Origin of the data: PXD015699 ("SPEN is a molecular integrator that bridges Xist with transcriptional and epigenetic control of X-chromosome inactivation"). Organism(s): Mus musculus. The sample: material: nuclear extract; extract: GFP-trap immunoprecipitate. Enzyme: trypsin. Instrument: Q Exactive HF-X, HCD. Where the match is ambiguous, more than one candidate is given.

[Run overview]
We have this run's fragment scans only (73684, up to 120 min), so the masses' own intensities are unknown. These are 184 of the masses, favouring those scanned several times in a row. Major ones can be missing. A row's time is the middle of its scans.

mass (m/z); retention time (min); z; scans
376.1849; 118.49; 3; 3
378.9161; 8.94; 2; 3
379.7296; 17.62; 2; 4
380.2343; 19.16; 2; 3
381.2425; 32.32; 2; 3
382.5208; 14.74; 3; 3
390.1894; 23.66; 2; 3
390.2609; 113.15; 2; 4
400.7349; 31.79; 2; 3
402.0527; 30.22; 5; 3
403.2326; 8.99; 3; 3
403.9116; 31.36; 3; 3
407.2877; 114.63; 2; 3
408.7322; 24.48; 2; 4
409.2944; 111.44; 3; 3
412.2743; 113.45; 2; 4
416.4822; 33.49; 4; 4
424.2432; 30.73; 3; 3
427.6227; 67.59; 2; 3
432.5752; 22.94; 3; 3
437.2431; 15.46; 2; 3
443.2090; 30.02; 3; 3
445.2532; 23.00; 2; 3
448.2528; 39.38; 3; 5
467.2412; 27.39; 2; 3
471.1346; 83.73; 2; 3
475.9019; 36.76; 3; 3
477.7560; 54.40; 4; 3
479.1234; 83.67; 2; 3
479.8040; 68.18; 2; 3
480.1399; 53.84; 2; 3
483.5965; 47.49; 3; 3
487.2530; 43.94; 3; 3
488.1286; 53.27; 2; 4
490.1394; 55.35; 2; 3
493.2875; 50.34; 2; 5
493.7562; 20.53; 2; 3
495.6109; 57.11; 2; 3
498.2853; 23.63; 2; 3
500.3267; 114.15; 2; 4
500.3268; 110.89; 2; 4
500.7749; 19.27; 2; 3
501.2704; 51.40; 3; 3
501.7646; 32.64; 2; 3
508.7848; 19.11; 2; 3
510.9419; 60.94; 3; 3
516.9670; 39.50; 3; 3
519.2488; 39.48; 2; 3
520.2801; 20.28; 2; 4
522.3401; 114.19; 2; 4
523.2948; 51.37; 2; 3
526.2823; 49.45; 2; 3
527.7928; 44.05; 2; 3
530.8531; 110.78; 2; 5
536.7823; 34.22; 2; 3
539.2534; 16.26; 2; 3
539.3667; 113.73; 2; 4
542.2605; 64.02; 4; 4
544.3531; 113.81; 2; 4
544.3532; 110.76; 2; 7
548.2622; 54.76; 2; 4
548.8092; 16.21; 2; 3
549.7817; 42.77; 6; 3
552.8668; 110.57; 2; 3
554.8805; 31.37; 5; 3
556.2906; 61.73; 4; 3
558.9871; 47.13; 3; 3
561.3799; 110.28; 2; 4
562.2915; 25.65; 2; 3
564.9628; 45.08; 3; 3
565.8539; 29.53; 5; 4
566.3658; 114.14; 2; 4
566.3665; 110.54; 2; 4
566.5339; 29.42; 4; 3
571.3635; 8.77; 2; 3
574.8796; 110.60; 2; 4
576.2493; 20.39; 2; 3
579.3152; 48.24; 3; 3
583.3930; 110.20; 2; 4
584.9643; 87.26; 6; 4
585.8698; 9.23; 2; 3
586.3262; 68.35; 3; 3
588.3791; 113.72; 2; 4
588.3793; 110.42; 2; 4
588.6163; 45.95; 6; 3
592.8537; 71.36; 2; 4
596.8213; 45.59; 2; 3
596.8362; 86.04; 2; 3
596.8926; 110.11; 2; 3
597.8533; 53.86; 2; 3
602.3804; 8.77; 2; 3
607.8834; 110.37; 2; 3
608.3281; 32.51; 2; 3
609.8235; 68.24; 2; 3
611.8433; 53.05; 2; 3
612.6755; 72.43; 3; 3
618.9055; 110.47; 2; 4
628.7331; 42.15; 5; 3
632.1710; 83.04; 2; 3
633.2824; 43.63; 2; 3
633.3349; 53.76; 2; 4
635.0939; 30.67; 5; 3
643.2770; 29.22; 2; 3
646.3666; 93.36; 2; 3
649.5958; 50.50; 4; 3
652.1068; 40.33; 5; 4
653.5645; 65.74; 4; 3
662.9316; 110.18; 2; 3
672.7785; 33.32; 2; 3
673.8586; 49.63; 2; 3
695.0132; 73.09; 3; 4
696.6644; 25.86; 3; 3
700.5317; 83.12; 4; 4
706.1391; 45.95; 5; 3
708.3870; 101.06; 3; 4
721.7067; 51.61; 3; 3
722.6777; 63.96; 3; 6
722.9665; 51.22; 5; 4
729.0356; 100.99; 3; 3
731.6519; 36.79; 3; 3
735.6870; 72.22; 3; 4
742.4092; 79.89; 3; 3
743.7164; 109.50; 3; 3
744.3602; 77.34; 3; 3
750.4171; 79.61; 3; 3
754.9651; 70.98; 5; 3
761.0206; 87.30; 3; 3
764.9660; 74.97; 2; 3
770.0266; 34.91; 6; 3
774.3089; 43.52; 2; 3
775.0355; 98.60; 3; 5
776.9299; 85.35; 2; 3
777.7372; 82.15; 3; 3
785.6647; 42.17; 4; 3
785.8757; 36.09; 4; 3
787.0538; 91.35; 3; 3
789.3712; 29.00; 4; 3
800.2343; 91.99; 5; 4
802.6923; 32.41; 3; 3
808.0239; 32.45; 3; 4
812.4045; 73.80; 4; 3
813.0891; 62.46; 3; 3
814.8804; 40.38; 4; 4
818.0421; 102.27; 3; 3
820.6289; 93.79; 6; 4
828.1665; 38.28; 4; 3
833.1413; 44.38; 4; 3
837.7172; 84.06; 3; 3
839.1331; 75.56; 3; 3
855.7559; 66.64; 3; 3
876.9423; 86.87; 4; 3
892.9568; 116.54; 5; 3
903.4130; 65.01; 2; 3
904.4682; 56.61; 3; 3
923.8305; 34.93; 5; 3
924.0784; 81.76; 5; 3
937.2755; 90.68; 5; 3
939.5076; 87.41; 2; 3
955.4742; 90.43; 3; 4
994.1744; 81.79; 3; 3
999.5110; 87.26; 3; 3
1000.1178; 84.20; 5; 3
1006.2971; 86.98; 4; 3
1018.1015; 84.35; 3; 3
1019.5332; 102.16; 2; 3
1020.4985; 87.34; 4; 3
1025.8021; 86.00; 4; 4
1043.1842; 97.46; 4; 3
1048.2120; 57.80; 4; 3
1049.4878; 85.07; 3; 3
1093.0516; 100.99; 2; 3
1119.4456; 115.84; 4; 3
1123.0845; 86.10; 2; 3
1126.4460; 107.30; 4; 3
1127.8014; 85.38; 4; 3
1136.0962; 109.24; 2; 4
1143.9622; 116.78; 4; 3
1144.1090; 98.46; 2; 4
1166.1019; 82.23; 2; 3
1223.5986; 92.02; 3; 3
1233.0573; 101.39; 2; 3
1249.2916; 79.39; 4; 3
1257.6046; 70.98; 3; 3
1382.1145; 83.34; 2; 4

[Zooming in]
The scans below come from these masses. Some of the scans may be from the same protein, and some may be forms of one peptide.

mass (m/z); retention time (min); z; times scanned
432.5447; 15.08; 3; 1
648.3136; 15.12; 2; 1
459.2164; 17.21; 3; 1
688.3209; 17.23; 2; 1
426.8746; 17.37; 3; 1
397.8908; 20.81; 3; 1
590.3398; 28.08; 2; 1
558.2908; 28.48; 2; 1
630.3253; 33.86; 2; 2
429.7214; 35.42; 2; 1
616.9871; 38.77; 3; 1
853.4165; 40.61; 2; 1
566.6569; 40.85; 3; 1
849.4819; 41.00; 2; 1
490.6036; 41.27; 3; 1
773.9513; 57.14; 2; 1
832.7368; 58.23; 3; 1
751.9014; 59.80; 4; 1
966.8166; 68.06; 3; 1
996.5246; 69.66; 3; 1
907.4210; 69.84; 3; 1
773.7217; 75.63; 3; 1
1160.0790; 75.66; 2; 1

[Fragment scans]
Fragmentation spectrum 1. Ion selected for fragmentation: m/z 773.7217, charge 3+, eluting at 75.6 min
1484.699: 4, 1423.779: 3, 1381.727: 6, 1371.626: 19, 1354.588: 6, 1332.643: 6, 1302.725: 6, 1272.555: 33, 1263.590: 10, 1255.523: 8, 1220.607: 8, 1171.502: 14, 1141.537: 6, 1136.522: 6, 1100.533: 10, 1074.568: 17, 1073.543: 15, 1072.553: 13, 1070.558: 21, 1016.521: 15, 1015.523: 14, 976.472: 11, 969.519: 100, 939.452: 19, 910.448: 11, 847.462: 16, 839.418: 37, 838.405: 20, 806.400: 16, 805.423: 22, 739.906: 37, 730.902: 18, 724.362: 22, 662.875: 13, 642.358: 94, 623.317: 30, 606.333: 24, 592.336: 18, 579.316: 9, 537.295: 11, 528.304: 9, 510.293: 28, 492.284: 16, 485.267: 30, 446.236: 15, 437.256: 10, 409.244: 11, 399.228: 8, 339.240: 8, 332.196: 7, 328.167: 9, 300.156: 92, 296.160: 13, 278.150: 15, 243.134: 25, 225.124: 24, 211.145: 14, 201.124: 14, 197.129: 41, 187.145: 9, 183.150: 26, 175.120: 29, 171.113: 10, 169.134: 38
Suggested sequence: ESSYSSLSPPTLTPVMPVNAGGK
ID confidence: 0.90
Next best: none in contention
Explained peaks: 332.196 is y_4, 446.236 is y_5 +N, 642.358 is y_7 +PV, 969.519 is y_10 +PVM, 485.267 is y_10^2+, 1070.558 is y_11 +T, 592.336 is y_12^2+ +L, 1381.727 is y_14 +PT, 739.906 is y_15^2+ +P, 1136.522 is b_11, 730.902 is y_15-H2O^2+, 1332.643 is b_13-H2O, 278.150 is int. PPT-H2O, 296.160 is int. PPT, 328.167 is int. PVM, 409.244 is int. PPTL, 510.293 is int. PPTLT

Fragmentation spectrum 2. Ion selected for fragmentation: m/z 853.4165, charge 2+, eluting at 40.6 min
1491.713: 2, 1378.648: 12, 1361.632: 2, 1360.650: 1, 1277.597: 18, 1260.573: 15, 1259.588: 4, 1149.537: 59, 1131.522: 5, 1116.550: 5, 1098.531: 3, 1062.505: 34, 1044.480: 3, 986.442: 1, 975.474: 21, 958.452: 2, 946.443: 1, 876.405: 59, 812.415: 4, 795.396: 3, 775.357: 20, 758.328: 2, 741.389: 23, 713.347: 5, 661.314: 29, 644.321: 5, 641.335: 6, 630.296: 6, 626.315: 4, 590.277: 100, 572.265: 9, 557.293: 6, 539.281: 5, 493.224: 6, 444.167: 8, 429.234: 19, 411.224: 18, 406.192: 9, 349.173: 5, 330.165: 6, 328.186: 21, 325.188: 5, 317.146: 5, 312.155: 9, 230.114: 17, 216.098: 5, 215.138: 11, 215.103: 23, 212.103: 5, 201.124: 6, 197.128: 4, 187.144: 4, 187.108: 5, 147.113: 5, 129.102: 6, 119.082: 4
Suggested sequence: VDLTQSSVTNAPSGSDK
ID confidence: 0.99
Next best: none in contention
Explained peaks: 147.113 is y_1 +K, 349.173 is y_3 +SD, 406.192 is y_4 +G, 493.224 is y_5 +S, 590.277 is y_6 +P, 661.314 is y_7 +A, 775.357 is y_8 +N, 876.405 is y_9 +T, 975.474 is y_10 +V, 1062.505 is y_11 +S, 1149.537 is y_12 +S, 1277.597 is y_13 +Q, 1378.648 is y_14 +T, 215.103 is b_2 +VD, 328.186 is b_3 +L, 429.234 is b_4 +T, 557.293 is b_5 +Q, 644.321 is b_6 +S, 1116.550 is b_11, 129.102 is y_1-H2O, 572.265 is y_6-H2O, 758.328 is y_8-NH3, 958.452 is y_10-NH3, 1131.522 is y_12-H2O, 1259.588 is y_13-H2O, 1260.573 is y_13-NH3, 630.296 is y_13-H2O^2+, 411.224 is b_4-H2O, 539.281 is b_5-H2O, 626.315 is b_6-H2O, 713.347 is b_7-H2O, 812.415 is b_8-H2O, 187.108 is a_2, 187.144 is int. LT-CO, 197.128 is int. LT-H2O, 201.124 is int. VT, 212.103 is int. TQ-H2O, 215.138 is int. LT, 216.098 is int. QS, 230.114 is int. TQ, 312.155 is int. DLT-H2O, 317.146 is int. TQS, 330.165 is int. DLT

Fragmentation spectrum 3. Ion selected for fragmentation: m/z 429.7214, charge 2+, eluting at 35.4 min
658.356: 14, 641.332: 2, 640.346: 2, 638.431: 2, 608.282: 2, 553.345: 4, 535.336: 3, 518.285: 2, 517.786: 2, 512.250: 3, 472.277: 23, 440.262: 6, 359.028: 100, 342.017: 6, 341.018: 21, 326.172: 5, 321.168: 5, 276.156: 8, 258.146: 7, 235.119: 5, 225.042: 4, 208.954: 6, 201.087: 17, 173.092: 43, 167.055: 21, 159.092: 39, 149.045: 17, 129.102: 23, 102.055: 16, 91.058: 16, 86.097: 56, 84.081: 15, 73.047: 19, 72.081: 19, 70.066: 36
Suggested sequence: AEWPVEK
ID confidence: 0.90
Next best: none in contention
Explained peaks: 276.156 is y_2 +EK, 472.277 is y_4 +PV, 658.356 is y_5 +W, 201.087 is b_2 +AE, 129.102 is y_1-H2O, 258.146 is y_2-H2O, 640.346 is y_5-H2O, 641.332 is y_5-NH3, 321.168 is y_5-NH3^2+, 173.092 is a_2, 326.172 is int. PVE, 512.250 is int. EWPV, 70.066 is Imm-P, 72.081 is Imm-V, 84.081 is Imm-K-NH3, 102.055 is Imm-E, 159.092 is Imm-W

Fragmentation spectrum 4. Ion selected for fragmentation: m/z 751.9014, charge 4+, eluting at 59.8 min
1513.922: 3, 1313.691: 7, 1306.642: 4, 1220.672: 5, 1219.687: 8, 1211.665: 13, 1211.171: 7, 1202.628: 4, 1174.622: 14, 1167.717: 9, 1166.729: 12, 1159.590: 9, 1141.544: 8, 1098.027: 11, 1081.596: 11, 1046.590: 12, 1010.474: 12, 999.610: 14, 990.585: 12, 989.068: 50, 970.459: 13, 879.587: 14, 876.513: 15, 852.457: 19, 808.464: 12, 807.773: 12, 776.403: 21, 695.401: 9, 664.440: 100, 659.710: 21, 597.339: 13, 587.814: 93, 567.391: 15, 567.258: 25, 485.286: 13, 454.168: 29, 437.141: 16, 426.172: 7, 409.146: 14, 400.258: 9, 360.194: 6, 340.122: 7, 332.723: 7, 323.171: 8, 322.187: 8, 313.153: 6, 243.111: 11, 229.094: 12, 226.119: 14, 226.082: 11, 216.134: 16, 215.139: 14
Suggested sequence: QNNNLSATANPQTHSFISSLSKPPPLIK
ID confidence: 0.90
Next best: none in contention
Explained peaks: 567.391 is y_5, 664.440 is y_6 +P, 332.723 is y_6^2+, 879.587 is y_8 +SK, 1166.729 is y_11 +SSL, 1513.922 is y_14 +SFI, 876.513 is y_16^2+ +TH, 989.068 is y_18^2+ +PQ, 659.710 is y_18^3+, 1081.596 is y_20^2+ +AN, 1211.171 is y_23^2+ +SAT, 807.773 is y_23^3+, 243.111 is b_2 +QN, 1202.628 is y_23-NH3^2+, 226.082 is b_2-NH3, 340.122 is b_3-NH3, 454.168 is b_4-NH3, 567.258 is b_5-NH3, 1010.474 is b_10-H2O, 1098.027 is b_21-H2O^2+, 216.134 is int. SK, 226.119 is int. PQ, 229.094 is int. NN, 1211.665 is y_23^2+ isotope

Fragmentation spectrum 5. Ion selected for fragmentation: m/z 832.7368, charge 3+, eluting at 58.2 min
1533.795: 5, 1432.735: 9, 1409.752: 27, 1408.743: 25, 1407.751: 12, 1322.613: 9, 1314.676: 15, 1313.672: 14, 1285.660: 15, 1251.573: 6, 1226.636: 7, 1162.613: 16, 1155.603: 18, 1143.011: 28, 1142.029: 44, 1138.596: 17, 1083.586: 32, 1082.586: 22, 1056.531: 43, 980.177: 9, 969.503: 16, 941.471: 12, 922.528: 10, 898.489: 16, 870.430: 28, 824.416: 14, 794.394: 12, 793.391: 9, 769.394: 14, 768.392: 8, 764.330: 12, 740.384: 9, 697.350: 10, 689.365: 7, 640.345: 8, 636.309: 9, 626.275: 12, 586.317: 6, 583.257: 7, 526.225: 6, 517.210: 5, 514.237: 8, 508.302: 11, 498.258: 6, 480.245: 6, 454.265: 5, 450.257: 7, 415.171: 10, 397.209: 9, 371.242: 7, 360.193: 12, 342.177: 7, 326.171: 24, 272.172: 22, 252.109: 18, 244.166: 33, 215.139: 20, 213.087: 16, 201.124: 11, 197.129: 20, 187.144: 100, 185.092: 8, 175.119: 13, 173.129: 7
Suggested sequence: NHYVSYMSSLSAVSVTEDQLHK via the M+1 peak
ID confidence: 0.99
Next best: none in contention
Explained peaks: 640.345 is y_5, 769.394 is y_6 +E, 870.430 is y_7 +T, 969.503 is y_8 +V, 1056.531 is y_9 +S, 1155.603 is y_10 +V, 1226.636 is y_11 +A, 1313.672 is y_12 +S, 252.109 is b_2 +NH, 415.171 is b_3 +Y, 514.237 is b_4 +V, 764.330 is b_6 +SY, 1138.596 is y_10-NH3, 1408.743 is y_13-H2O, 1409.752 is y_13-NH3, 583.257 is b_5-H2O, 526.225 is b_9-H2O^2+, 626.275 is b_11-H2O^2+, 1314.676 is y_12 isotope

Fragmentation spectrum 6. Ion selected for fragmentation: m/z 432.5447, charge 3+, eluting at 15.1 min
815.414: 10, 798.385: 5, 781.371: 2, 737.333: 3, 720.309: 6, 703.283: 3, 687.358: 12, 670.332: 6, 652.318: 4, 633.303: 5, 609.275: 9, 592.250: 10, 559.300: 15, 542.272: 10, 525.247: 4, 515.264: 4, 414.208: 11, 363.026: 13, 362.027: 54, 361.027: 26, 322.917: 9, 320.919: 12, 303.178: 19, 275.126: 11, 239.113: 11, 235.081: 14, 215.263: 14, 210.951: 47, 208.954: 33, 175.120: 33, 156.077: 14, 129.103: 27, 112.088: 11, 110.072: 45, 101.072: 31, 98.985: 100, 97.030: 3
Suggested sequence: QNTHQQQQQR
ID confidence: 0.99
Next best: none in contention
Explained peaks: 175.120 is y_1 +R, 303.178 is y_2 +Q, 559.300 is y_4 +QQ, 687.358 is y_5 +Q, 815.414 is y_6 +Q, 609.275 is b_5, 737.333 is b_6 +Q, 414.208 is y_3-NH3, 542.272 is y_4-NH3, 670.332 is y_5-NH3, 798.385 is y_6-NH3, 592.250 is b_5-NH3, 720.309 is b_6-NH3, 101.072 is a_1, 110.072 is Imm-H, 112.088 is Imm-R-NH3

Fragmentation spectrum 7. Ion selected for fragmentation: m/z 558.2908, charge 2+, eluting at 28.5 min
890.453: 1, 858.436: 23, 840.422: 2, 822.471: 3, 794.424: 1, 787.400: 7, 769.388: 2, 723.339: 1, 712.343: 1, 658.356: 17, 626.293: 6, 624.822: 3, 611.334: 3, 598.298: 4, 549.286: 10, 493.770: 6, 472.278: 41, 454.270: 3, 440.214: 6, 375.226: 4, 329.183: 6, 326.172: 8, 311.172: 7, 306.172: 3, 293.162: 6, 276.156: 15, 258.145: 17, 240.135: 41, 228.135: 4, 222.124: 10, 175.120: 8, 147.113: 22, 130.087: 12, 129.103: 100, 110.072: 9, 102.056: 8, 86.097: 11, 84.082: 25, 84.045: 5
Against scan 3, the neutral mass is about 257.14 Da heavier. The peaks in common include scan 3's y_2, y_4 and y_5.
Suggested sequence: EKAEWPVEK
ID confidence: 0.99
Next best: none in contention
Explained peaks: 147.113 is y_1 +K, 276.156 is y_2 +E, 375.226 is y_3 +V, 472.278 is y_4 +P, 658.356 is y_5 +W, 787.400 is y_6 +E, 858.436 is y_7 +A, 493.770 is y_8^2+ +K, 258.145 is b_2 +EK, 329.183 is b_3 +A, 840.422 is b_7, 129.103 is y_1-H2O, 130.087 is y_1-NH3, 454.270 is y_4-H2O, 769.388 is y_6-H2O, 240.135 is b_2-H2O, 311.172 is b_3-H2O, 440.214 is b_4-H2O, 626.293 is b_5-H2O, 102.056 is a_1, 549.286 is precursor-H2O^2+, 326.172 is int. PVE, 84.045 is Imm-E-H2O, 84.082 is Imm-K-NH3

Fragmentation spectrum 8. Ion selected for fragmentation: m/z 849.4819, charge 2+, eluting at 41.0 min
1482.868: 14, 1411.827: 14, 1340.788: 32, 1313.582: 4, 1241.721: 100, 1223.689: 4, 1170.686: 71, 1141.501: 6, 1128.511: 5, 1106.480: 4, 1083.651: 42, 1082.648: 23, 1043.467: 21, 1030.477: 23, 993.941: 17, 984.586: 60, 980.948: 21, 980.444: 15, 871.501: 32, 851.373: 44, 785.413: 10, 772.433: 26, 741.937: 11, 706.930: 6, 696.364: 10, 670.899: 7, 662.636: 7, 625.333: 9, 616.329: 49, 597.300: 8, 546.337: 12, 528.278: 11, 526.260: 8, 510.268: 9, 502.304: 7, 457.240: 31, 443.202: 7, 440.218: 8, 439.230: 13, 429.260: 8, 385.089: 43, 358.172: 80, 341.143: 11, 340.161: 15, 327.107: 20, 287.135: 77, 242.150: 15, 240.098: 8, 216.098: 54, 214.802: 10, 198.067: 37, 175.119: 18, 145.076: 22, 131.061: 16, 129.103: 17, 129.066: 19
Suggested sequence: SQAAVASVIVRPPSSTK
ID confidence: 0.99
Next best: none in contention
Explained peaks: 616.329 is y_6, 772.433 is y_7 +R, 871.501 is y_8 +V, 984.586 is y_9 +I, 1083.651 is y_10 +V, 1170.686 is y_11 +S, 1241.721 is y_12 +A, 1340.788 is y_13 +V, 670.899 is y_13^2+, 1411.827 is y_14 +A, 1482.868 is y_15 +A, 741.937 is y_15^2+, 216.098 is b_2 +SQ, 287.135 is b_3 +A, 358.172 is b_4 +A, 457.240 is b_5 +V, 528.278 is b_6 +A, 129.103 is y_1-H2O, 340.161 is b_4-H2O, 341.143 is b_4-NH3, 439.230 is b_5-H2O, 440.218 is b_5-NH3, 510.268 is b_6-H2O, 597.300 is b_7-H2O, 696.364 is b_8-H2O, 242.150 is int. AAV

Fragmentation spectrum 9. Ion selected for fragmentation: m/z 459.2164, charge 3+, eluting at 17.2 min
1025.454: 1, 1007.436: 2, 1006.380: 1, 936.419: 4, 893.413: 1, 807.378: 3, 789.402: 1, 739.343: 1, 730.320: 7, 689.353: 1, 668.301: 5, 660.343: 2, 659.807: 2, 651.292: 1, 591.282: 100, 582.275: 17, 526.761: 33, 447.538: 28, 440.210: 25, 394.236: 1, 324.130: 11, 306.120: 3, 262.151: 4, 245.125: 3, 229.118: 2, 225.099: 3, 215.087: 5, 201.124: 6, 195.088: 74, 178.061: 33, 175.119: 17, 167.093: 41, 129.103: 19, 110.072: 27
Suggested sequence: GHEVERENYSR
ID confidence: 0.99
Next best: none in contention
Explained peaks: 175.119 is y_1 +R, 262.151 is y_2 +S, 668.301 is y_5 +ENY, 526.761 is y_8^2+ +VER, 591.282 is y_9^2+ +E, 659.807 is y_10^2+ +H, 440.210 is y_10^3+, 195.088 is b_2 +GH, 324.130 is b_3 +E, 245.125 is y_2-NH3, 807.378 is y_6-NH3, 936.419 is y_7-NH3, 582.275 is y_9-H2O^2+, 651.292 is y_10-NH3^2+, 306.120 is b_3-H2O, 167.093 is a_2, 201.124 is int. EV-CO, 229.118 is int. EV, 110.072 is Imm-H

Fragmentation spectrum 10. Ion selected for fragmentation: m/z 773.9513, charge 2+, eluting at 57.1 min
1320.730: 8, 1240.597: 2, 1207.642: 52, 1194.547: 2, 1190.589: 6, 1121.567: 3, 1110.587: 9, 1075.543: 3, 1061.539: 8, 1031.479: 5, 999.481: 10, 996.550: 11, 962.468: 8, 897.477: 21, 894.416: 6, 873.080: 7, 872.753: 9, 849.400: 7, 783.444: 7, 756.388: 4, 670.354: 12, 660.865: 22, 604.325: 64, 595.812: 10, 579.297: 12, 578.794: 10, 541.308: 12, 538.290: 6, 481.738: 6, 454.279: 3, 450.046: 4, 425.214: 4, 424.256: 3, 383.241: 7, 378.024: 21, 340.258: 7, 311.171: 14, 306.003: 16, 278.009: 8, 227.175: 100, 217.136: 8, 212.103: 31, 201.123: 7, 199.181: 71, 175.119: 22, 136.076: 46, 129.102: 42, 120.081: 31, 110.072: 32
Suggested sequence: IILPNVNLESAHVK
ID confidence: 0.99
Next best: none in contention
Explained peaks: 383.241 is y_3 +HVK, 454.279 is y_4 +A, 541.308 is y_5 +S, 670.354 is y_6 +E, 783.444 is y_7 +L, 897.477 is y_8 +N, 996.550 is y_9 +V, 1110.587 is y_10 +N, 1207.642 is y_11 +P, 604.325 is y_11^2+, 1320.730 is y_12 +L, 660.865 is y_12^2+, 227.175 is b_2 +II, 340.258 is b_3 +L, 129.102 is y_1-H2O, 595.812 is y_11-NH3^2+, 199.181 is a_2, 212.103 is int. PN, 311.171 is int. PNV, 424.256 is int. LPNV, 425.214 is int. PNVN, 110.072 is Imm-H

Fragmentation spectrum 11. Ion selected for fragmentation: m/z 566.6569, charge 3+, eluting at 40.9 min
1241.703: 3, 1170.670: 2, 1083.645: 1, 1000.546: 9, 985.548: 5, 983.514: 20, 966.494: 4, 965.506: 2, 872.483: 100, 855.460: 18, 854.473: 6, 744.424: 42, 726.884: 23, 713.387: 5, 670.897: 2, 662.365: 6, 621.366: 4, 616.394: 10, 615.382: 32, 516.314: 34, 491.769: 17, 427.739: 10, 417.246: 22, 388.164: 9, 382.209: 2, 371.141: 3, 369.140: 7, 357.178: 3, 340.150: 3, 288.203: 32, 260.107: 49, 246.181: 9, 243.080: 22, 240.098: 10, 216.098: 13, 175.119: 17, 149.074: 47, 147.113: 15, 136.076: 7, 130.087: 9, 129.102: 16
The same neutral mass as scan 8, at another charge and at about the same time. Shared peaks include scan 8's b_2, y_10, y_11, y_12 and y_13^2+.
Suggested sequence: SQAAVASVIVRPPSSTK
ID confidence: 0.90
Next best: none in contention
Explained peaks: 147.113 is y_1 +K, 1083.645 is y_10, 1170.670 is y_11 +S, 1241.703 is y_12 +A, 621.366 is y_12^2+, 670.897 is y_13^2+ +V, 216.098 is b_2 +SQ, 129.102 is y_1-H2O, 130.087 is y_1-NH3, 854.473 is y_8-NH3, 427.739 is y_8-NH3^2+
Further peaks fit a co-eluting peptide: MQQEVVELR/2 at m/z 566.30, with 175.119 is y_1, 260.107 is b_2, 288.203 is y_2, 388.164 is b_3, 417.246 is y_3, 516.314 is y_4, 615.382 is y_5, 744.424 is y_6, 872.483 is y_7, 1000.546 is y_8

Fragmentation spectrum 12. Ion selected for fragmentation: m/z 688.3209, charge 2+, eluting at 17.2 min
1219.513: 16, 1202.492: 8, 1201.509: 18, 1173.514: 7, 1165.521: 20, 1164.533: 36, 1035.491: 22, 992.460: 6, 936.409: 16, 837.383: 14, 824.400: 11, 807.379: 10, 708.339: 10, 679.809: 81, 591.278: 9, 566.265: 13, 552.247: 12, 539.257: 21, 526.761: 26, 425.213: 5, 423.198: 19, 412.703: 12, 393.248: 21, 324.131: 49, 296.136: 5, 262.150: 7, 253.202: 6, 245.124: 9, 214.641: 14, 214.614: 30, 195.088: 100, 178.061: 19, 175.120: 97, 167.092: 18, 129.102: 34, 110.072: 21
Same neutral mass as scan 9, in a different charge state and at about the same time. Recurring here: scan 9's b_2, b_3, y_1, y_2, y_8^2+ and y_9^2+.
Suggested sequence: GHEVERENYSR
ID confidence: 0.99
Next best: none in contention
Explained peaks: 175.120 is y_1 +R, 262.150 is y_2 +S, 425.213 is y_3 +Y, 539.257 is y_4 +N, 824.400 is y_6 +RE, 412.703 is y_6^2+, 526.761 is y_8^2+ +VE, 591.278 is y_9^2+ +E, 195.088 is b_2 +GH, 324.131 is b_3 +E, 423.198 is b_4 +V, 552.247 is b_5 +E, 708.339 is b_6 +R, 837.383 is b_7 +E, 1201.509 is b_10 +NYS, 245.124 is y_2-NH3, 807.379 is y_6-NH3, 936.409 is y_7-NH3, 1035.491 is y_8-NH3, 1164.533 is y_9-NH3, 167.092 is a_2, 296.136 is a_3, 679.809 is precursor-NH3^2+, 110.072 is Imm-H

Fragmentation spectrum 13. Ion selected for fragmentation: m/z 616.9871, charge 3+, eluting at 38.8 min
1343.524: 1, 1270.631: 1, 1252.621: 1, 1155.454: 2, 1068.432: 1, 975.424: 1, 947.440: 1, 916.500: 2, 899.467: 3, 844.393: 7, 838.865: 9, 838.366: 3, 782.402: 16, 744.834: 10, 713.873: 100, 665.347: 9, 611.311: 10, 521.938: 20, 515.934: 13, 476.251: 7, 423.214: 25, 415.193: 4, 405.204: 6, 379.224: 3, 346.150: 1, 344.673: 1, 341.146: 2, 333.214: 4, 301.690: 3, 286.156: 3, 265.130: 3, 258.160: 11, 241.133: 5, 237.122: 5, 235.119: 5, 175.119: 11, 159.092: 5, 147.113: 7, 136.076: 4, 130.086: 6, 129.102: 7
Suggested sequence: WVHPENAVNAEASLRR
ID confidence: 0.90
Next best: none in contention
Explained peaks: 175.119 is y_1 +R, 301.690 is y_5^2+, 916.500 is y_8 +NAE, 665.347 is y_12^2+, 713.873 is y_13^2+ +P, 476.251 is y_13^3+, 782.402 is y_14^2+ +H, 521.938 is y_14^3+, 286.156 is b_2 +WV, 423.214 is b_3 +H, 899.467 is y_8-NH3, 405.204 is b_3-H2O, 258.160 is a_2, 611.311 is precursor-NH3^3+, 235.119 is int. HP, 341.146 is int. PEN, 159.092 is Imm-W

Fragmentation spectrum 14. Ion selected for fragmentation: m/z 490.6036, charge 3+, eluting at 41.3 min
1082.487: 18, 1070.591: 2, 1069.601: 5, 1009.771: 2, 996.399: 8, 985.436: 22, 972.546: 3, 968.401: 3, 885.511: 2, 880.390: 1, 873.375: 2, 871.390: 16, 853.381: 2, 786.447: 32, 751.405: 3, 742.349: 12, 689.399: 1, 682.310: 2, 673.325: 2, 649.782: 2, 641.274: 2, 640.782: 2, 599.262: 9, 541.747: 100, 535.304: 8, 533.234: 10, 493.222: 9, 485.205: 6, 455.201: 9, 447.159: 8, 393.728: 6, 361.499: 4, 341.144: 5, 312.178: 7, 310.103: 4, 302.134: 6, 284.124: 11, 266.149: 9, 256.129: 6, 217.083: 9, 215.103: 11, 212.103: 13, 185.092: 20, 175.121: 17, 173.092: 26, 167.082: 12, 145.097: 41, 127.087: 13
Suggested sequence: VDSVPSVPLASKDR
ID confidence: 0.99
Next best: none in contention
Explained peaks: 175.121 is y_1 +R, 689.399 is y_6, 786.447 is y_7 +P, 393.728 is y_7^2+, 885.511 is y_8 +V, 972.546 is y_9 +S, 1069.601 is y_10 +P, 535.304 is y_10^2+, 215.103 is b_2 +VD, 302.134 is b_3 +S, 284.124 is b_3-H2O

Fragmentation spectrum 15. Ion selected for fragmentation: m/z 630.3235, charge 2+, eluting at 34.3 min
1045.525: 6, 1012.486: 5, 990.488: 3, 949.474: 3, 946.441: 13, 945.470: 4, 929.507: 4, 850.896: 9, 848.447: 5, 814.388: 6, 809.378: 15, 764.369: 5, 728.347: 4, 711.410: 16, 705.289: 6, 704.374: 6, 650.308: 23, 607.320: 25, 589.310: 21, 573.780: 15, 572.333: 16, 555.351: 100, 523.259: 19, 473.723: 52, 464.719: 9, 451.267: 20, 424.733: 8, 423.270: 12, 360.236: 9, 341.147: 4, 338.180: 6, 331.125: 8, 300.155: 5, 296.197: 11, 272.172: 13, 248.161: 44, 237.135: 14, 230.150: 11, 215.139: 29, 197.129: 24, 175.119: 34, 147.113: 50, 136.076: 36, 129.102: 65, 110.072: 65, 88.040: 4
Suggested sequence: ITVHSS(+79.97)PPLTK
ID confidence: 0.75
Next best: ITVHS(+79.97)SPPLTK (0.25)
The peaks do not settle the modification site.
Explained peaks for the first candidate: 147.113 is y_1 +K, 248.161 is y_2 +T, 555.351 is y_5 +PPL, 809.378 is y_7 +SS(+79.97), 946.441 is y_8 +H, 473.723 is y_8^2+, 523.259 is y_9^2+ +V, 573.780 is y_10^2+ +T, 215.139 is b_2 +IT, 451.267 is b_4 +VH, 705.289 is b_6 +SS(+79.97), 1012.486 is b_9 +PPL, 129.102 is y_1-H2O, 230.150 is y_2-H2O, 711.410 is y_7-H3PO4, 424.733 is y_8-H3PO4^2+, 464.719 is y_8-H2O^2+, 197.129 is b_2-H2O, 296.197 is b_3-H2O, 607.320 is b_6-H3PO4, 704.374 is b_7-H3PO4, 423.270 is a_4, 237.135 is int. VH, 338.180 is int. TVH, 110.072 is Imm-H

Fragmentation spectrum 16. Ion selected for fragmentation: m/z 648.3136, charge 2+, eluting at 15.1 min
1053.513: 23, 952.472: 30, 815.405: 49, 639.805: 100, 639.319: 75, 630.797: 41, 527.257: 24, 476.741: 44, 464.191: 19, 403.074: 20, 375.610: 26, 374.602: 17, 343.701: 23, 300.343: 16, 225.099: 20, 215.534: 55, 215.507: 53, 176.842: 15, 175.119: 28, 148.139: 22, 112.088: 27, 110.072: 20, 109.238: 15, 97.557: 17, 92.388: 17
Suggested sequence: QNTHQQQQQR
ID confidence: 0.90
Next best: none in contention
Explained peaks: 175.119 is y_1 +R, 815.405 is y_6, 952.472 is y_7 +H, 476.741 is y_7^2+, 1053.513 is y_8 +T, 527.257 is y_8^2+, 225.099 is b_2-H2O, 464.191 is b_4-NH3, 639.319 is precursor-H2O^2+, 639.805 is precursor-NH3^2+, 110.072 is Imm-H, 112.088 is Imm-R-NH3

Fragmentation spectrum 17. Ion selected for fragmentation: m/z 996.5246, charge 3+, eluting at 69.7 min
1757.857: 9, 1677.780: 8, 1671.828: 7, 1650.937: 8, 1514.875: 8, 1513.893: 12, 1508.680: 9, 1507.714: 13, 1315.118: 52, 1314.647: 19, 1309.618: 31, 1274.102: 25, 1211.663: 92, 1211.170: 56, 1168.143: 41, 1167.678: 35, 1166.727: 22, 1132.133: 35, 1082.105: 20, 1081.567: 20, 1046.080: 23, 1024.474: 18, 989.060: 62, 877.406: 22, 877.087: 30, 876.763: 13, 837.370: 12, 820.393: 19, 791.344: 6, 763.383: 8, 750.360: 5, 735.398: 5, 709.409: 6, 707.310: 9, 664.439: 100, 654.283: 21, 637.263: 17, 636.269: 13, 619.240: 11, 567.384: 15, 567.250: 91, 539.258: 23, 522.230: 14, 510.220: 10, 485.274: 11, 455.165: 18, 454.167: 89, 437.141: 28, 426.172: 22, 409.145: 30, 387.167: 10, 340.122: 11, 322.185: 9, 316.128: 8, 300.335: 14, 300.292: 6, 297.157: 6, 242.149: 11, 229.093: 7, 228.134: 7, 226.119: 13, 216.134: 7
Compared with scan 4, this peptide measures about 17.02 Da lighter. Shared peaks include that scan's y_5, y_6, y_11, y_14, y_18^2+ and y_23^2+.
Suggested sequence: (-17.03)-QNNNLSATANPQTHSFISSLSKPPPLIK
ID confidence: 0.90
Next best: none in contention
Explained peaks: 567.384 is y_5, 664.439 is y_6 +P, 1166.727 is y_11, 1513.893 is y_14 +SFI, 1650.937 is y_15 +H, 989.060 is y_18^2+ +PQT, 1046.080 is y_19^2+ +N, 1132.133 is y_21^2+ +TA, 1211.170 is y_23^2+ +SA, 340.122 is b_3 +(-17.03)-QNN, 454.167 is b_4 +N, 567.250 is b_5 +L, 654.283 is b_6 +S, 437.141 is b_4-NH3, 636.269 is b_6-H2O, 637.263 is b_6-NH3, 707.310 is b_7-H2O, 426.172 is a_4, 539.258 is a_5, 216.134 is int. SK, 226.119 is int. PQ, 228.134 is int. NL, 229.093 is int. NN, 1211.663 is y_23^2+ isotope

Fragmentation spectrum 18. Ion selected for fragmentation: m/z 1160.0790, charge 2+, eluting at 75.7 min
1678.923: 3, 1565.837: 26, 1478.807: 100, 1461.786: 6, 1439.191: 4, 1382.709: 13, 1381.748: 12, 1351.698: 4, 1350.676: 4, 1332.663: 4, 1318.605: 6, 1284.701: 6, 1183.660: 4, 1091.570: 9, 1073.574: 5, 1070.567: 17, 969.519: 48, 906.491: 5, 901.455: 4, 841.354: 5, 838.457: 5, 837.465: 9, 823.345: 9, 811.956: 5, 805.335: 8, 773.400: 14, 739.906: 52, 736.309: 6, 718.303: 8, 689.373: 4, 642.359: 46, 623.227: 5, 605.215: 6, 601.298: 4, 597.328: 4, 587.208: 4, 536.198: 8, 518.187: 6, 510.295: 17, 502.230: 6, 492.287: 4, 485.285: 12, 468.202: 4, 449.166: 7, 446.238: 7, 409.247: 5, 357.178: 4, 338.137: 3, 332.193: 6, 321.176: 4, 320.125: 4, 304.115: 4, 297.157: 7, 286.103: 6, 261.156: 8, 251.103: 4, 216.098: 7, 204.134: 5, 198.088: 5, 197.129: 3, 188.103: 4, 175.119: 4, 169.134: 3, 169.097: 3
The same neutral mass as scan 1, at another charge and at about the same time. Shared peaks include that scan's y_4, y_5, y_7, y_10, y_11, y_14 and y_15^2+.
Suggested sequence: ESSYSSLSPPTLTPVMPVNAGGK
ID confidence: 0.99
Next best: none in contention
Explained peaks: 204.134 is y_2 +GK, 261.156 is y_3 +G, 332.193 is y_4 +A, 446.238 is y_5 +N, 642.359 is y_7 +PV, 773.400 is y_8 +M, 969.519 is y_10 +PV, 1070.567 is y_11 +T, 1183.660 is y_12 +L, 1284.701 is y_13 +T, 1381.748 is y_14 +P, 1478.807 is y_15 +P, 739.906 is y_15^2+, 1565.837 is y_16 +S, 1678.923 is y_17 +L, 304.115 is b_3 +ESS, 841.354 is b_8, 1461.786 is y_15-NH3, 286.103 is b_3-H2O, 449.166 is b_4-H2O, 536.198 is b_5-H2O, 623.227 is b_6-H2O, 736.309 is b_7-H2O, 823.345 is b_8-H2O, 169.134 is int. PV-CO, 197.129 is int. PV, 251.103 is int. SY, 320.125 is int. SSY-H2O, 338.137 is int. SSY, 409.247 is int. PPTL, 510.295 is int. PPTLT

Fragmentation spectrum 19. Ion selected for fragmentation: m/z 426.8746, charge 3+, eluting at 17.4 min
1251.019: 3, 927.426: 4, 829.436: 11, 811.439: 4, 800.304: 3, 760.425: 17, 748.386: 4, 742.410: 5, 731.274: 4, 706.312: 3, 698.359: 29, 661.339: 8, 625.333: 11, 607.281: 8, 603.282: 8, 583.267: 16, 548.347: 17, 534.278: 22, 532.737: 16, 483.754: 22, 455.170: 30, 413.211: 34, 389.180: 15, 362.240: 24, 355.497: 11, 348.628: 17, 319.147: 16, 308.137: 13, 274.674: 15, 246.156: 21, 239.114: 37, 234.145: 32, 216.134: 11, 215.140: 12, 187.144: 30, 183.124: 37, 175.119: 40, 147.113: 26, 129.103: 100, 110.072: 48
Suggested sequence: ITHS(+79.97)PDSVKSK
ID confidence: 0.99
Next best: none in contention
Explained peaks: 147.113 is y_1 +K, 234.145 is y_2 +S, 362.240 is y_3 +K, 548.347 is y_5 +SV, 274.674 is y_5^2+, 760.425 is y_7 +PD, 927.426 is y_8 +S(+79.97), 532.737 is y_9^2+ +H, 355.497 is y_9^3+, 583.267 is y_10^2+ +T, 389.180 is y_10^3+, 215.140 is b_2 +IT, 731.274 is b_6, 129.103 is y_1-H2O, 216.134 is y_2-H2O, 742.410 is y_7-H2O, 829.436 is y_8-H3PO4, 483.754 is y_9-H3PO4^2+, 534.278 is y_10-H3PO4^2+, 800.304 is b_7-H2O, 187.144 is a_2, 239.114 is int. TH, 110.072 is Imm-H

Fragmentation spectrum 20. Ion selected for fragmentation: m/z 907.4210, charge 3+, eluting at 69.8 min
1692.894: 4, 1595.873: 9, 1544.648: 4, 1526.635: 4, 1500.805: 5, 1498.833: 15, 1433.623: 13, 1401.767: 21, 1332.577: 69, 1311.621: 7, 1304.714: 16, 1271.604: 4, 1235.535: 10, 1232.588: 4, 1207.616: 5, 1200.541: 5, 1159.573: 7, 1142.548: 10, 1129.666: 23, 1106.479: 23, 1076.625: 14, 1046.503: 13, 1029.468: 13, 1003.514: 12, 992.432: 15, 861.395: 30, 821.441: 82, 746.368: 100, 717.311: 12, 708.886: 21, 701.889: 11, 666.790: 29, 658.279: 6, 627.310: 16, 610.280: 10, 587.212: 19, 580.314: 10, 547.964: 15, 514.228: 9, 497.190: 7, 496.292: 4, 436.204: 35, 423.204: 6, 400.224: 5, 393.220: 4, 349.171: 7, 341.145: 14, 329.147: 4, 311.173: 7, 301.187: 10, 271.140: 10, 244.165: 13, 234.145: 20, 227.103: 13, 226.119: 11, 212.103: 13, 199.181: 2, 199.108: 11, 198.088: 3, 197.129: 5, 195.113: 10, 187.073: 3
Suggested sequence: AAQENLNTFGLQTPENMDPNVSDSK
ID confidence: 0.99
Next best: none in contention
Explained peaks: 234.145 is y_2 +SK, 349.171 is y_3 +D, 436.204 is y_4 +S, 746.368 is y_7 +PNV, 861.395 is y_8 +D, 992.432 is y_9 +M, 1106.479 is y_10 +N, 1235.535 is y_11 +E, 1332.577 is y_12 +P, 666.790 is y_12^2+, 1433.623 is y_13 +T, 717.311 is y_13^2+, 271.140 is b_3 +AAQ, 514.228 is b_5 +EN, 627.310 is b_6 +L, 1159.573 is b_11, 658.279 is y_12-NH3^2+, 1544.648 is y_14-NH3, 610.280 is b_6-NH3, 1029.468 is b_10-NH3, 1142.548 is b_11-NH3, 199.108 is int. TP, 212.103 is int. PN, 227.103 is int. PE, 311.173 is int. PNV, 329.147 is int. AQE, 341.145 is int. PEN, 587.212 is int. PENMD

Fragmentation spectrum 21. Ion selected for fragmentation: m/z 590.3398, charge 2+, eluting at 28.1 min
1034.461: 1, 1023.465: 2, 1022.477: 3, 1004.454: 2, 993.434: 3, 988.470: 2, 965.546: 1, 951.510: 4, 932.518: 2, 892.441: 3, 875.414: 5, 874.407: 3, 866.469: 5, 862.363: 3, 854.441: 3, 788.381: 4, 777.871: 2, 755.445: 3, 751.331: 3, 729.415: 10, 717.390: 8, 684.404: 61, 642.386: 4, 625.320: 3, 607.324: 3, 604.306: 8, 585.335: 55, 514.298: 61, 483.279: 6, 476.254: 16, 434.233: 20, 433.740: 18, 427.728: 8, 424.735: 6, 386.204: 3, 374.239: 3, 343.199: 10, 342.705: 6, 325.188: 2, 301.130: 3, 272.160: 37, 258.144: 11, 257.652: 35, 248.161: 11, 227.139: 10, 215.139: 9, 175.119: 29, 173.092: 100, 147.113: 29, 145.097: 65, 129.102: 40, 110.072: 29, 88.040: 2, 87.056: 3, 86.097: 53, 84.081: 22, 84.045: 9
Suggested sequence: ITVHSSPPLTK
ID confidence: 0.99
Next best: none in contention
Explained peaks: 147.113 is y_1 +K, 248.161 is y_2 +T, 642.386 is y_6, 729.415 is y_7 +S, 866.469 is y_8 +H, 433.740 is y_8^2+, 965.546 is y_9 +V, 483.279 is y_9^2+, 215.139 is b_2 +IT, 932.518 is b_9, 129.102 is y_1-H2O, 424.735 is y_8-H2O^2+, 607.324 is b_6-H2O, 84.081 is Imm-K-NH3, 86.097 is Imm-L/I, 110.072 is Imm-H

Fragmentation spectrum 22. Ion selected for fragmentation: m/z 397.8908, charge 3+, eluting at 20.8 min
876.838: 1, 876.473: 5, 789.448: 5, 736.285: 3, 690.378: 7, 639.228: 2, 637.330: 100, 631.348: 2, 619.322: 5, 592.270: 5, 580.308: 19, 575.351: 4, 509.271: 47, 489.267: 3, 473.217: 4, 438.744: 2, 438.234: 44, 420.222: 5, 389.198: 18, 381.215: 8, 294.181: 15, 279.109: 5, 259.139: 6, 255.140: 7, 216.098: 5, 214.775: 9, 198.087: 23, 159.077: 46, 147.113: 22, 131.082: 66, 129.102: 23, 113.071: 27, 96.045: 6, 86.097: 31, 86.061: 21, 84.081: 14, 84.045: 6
Suggested sequence: LTTSVDTQKAK
ID confidence: 0.90
Next best: none in contention
Explained peaks: 147.113 is y_1 +K, 575.351 is y_5, 690.378 is y_6 +D, 789.448 is y_7 +V, 876.473 is y_8 +S, 438.744 is y_8^2+, 489.267 is y_9^2+ +T, 129.102 is y_1-H2O, 84.045 is Imm-Q-NH3, 84.081 is Imm-K-NH3, 86.097 is Imm-L/I
Further peaks fit a co-eluting peptide: GTGAAGSFK/2 at m/z 398.20, with 159.077 is b_2, 216.098 is b_3, 294.181 is y_2, 381.215 is y_3, 438.234 is y_4, 509.271 is y_5, 580.308 is y_6, 637.330 is y_7

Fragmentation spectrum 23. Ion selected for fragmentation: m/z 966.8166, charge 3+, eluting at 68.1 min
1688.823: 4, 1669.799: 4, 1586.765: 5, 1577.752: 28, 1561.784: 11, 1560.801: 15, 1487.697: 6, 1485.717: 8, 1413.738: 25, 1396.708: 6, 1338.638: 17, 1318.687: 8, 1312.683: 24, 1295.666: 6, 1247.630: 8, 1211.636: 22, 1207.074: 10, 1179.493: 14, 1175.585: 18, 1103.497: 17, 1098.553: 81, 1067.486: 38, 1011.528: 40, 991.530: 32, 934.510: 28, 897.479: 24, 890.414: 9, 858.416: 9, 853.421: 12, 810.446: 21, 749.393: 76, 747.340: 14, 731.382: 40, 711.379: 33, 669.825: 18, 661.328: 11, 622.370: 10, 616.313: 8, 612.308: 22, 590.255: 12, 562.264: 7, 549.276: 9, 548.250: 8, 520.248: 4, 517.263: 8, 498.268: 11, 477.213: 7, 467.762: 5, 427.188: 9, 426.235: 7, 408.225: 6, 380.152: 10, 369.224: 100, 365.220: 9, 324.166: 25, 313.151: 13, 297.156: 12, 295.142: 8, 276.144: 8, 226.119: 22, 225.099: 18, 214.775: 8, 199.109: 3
Suggested sequence: HSVPQSLPQSNYFTTLSNSVVNEPPR
ID confidence: 0.99
Next best: none in contention
Explained peaks: 369.224 is y_3 +PPR, 498.268 is y_4 +E, 612.308 is y_5 +N, 711.379 is y_6 +V, 810.446 is y_7 +V, 897.479 is y_8 +S, 1011.528 is y_9 +N, 1098.553 is y_10 +S, 1211.636 is y_11 +L, 1312.683 is y_12 +T, 1413.738 is y_13 +T, 1560.801 is y_14 +F, 225.099 is b_2 +HS, 324.166 is b_3 +V, 549.276 is b_5 +PQ, 749.393 is b_7 +SL, 1175.585 is b_11, 1338.638 is b_12 +Y, 669.825 is b_12^2+, 1485.717 is b_13 +F, 1586.765 is b_14 +T, 1295.666 is y_12-NH3, 1396.708 is y_13-NH3, 853.421 is y_15-H2O^2+, 731.382 is b_7-H2O, 1669.799 is b_15-H2O, 226.119 is int. PQ, 295.142 is int. PQS-H2O, 313.151 is int. PQS, 426.235 is int. PQSL, 590.255 is int. PQSNY

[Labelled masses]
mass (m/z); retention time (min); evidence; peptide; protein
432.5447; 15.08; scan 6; QNTHQQQQQR; Jmjd1c
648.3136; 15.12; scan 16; QNTHQQQQQR; Jmjd1c
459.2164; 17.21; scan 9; GHEVERENYSR; Jmjd1c
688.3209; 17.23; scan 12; GHEVERENYSR; Jmjd1c
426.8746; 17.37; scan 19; ITHS(+79.97)PDSVKSK; Jmjd1c
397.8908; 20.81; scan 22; LTTSVDTQKAK; Jmjd1c
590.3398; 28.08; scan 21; ITVHSSPPLTK; Jmjd1c
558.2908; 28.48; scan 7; EKAEWPVEK; Jmjd1c
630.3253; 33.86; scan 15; ITVHSS(+79.97)PPLTK (site uncertain); Jmjd1c
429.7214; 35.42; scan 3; AEWPVEK; Jmjd1c
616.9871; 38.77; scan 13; WVHPENAVNAEASLRR; Jmjd1c
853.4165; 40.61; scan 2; VDLTQSSVTNAPSGSDK; Jmjd1c
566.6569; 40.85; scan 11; SQAAVASVIVRPPSSTK; Jmjd1c
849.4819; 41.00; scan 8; SQAAVASVIVRPPSSTK; Jmjd1c
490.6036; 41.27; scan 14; VDSVPSVPLASKDR; Jmjd1c
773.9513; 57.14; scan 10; IILPNVNLESAHVK; Jmjd1c
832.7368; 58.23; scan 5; NHYVSYMSSLSAVSVTEDQLHK via the M+1 peak; Jmjd1c
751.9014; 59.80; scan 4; QNNNLSATANPQTHSFISSLSKPPPLIK; Jmjd1c
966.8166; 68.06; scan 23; HSVPQSLPQSNYFTTLSNSVVNEPPR; Jmjd1c
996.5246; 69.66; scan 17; (-17.03)-QNNNLSATANPQTHSFISSLSKPPPLIK; Jmjd1c
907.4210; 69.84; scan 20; AAQENLNTFGLQTPENMDPNVSDSK; Jmjd1c
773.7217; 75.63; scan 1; ESSYSSLSPPTLTPVMPVNAGGK; Jmjd1c
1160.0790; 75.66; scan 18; ESSYSSLSPPTLTPVMPVNAGGK; Jmjd1c

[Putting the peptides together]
- Scans 1, 2, 3, 4, 5, 6, 7, 8, 9, 10, 11, 12, 13, 14, 15, 16, 17, 18, 19, 20, 21, 22 and 23: 17 peptides of Probable JmjC domain-containing histone demethylation protein 2C (Jmjd1c, Q69ZK6). These scans cover residues 116-125, 340-364, 389-405, 413-434, 446-456, 468-478, 702-717, 757-767, 854-864, 895-920, 935-962, 1032-1054, 1096-1104, 1109-1139 and 1164-1177 of its 2350 residues.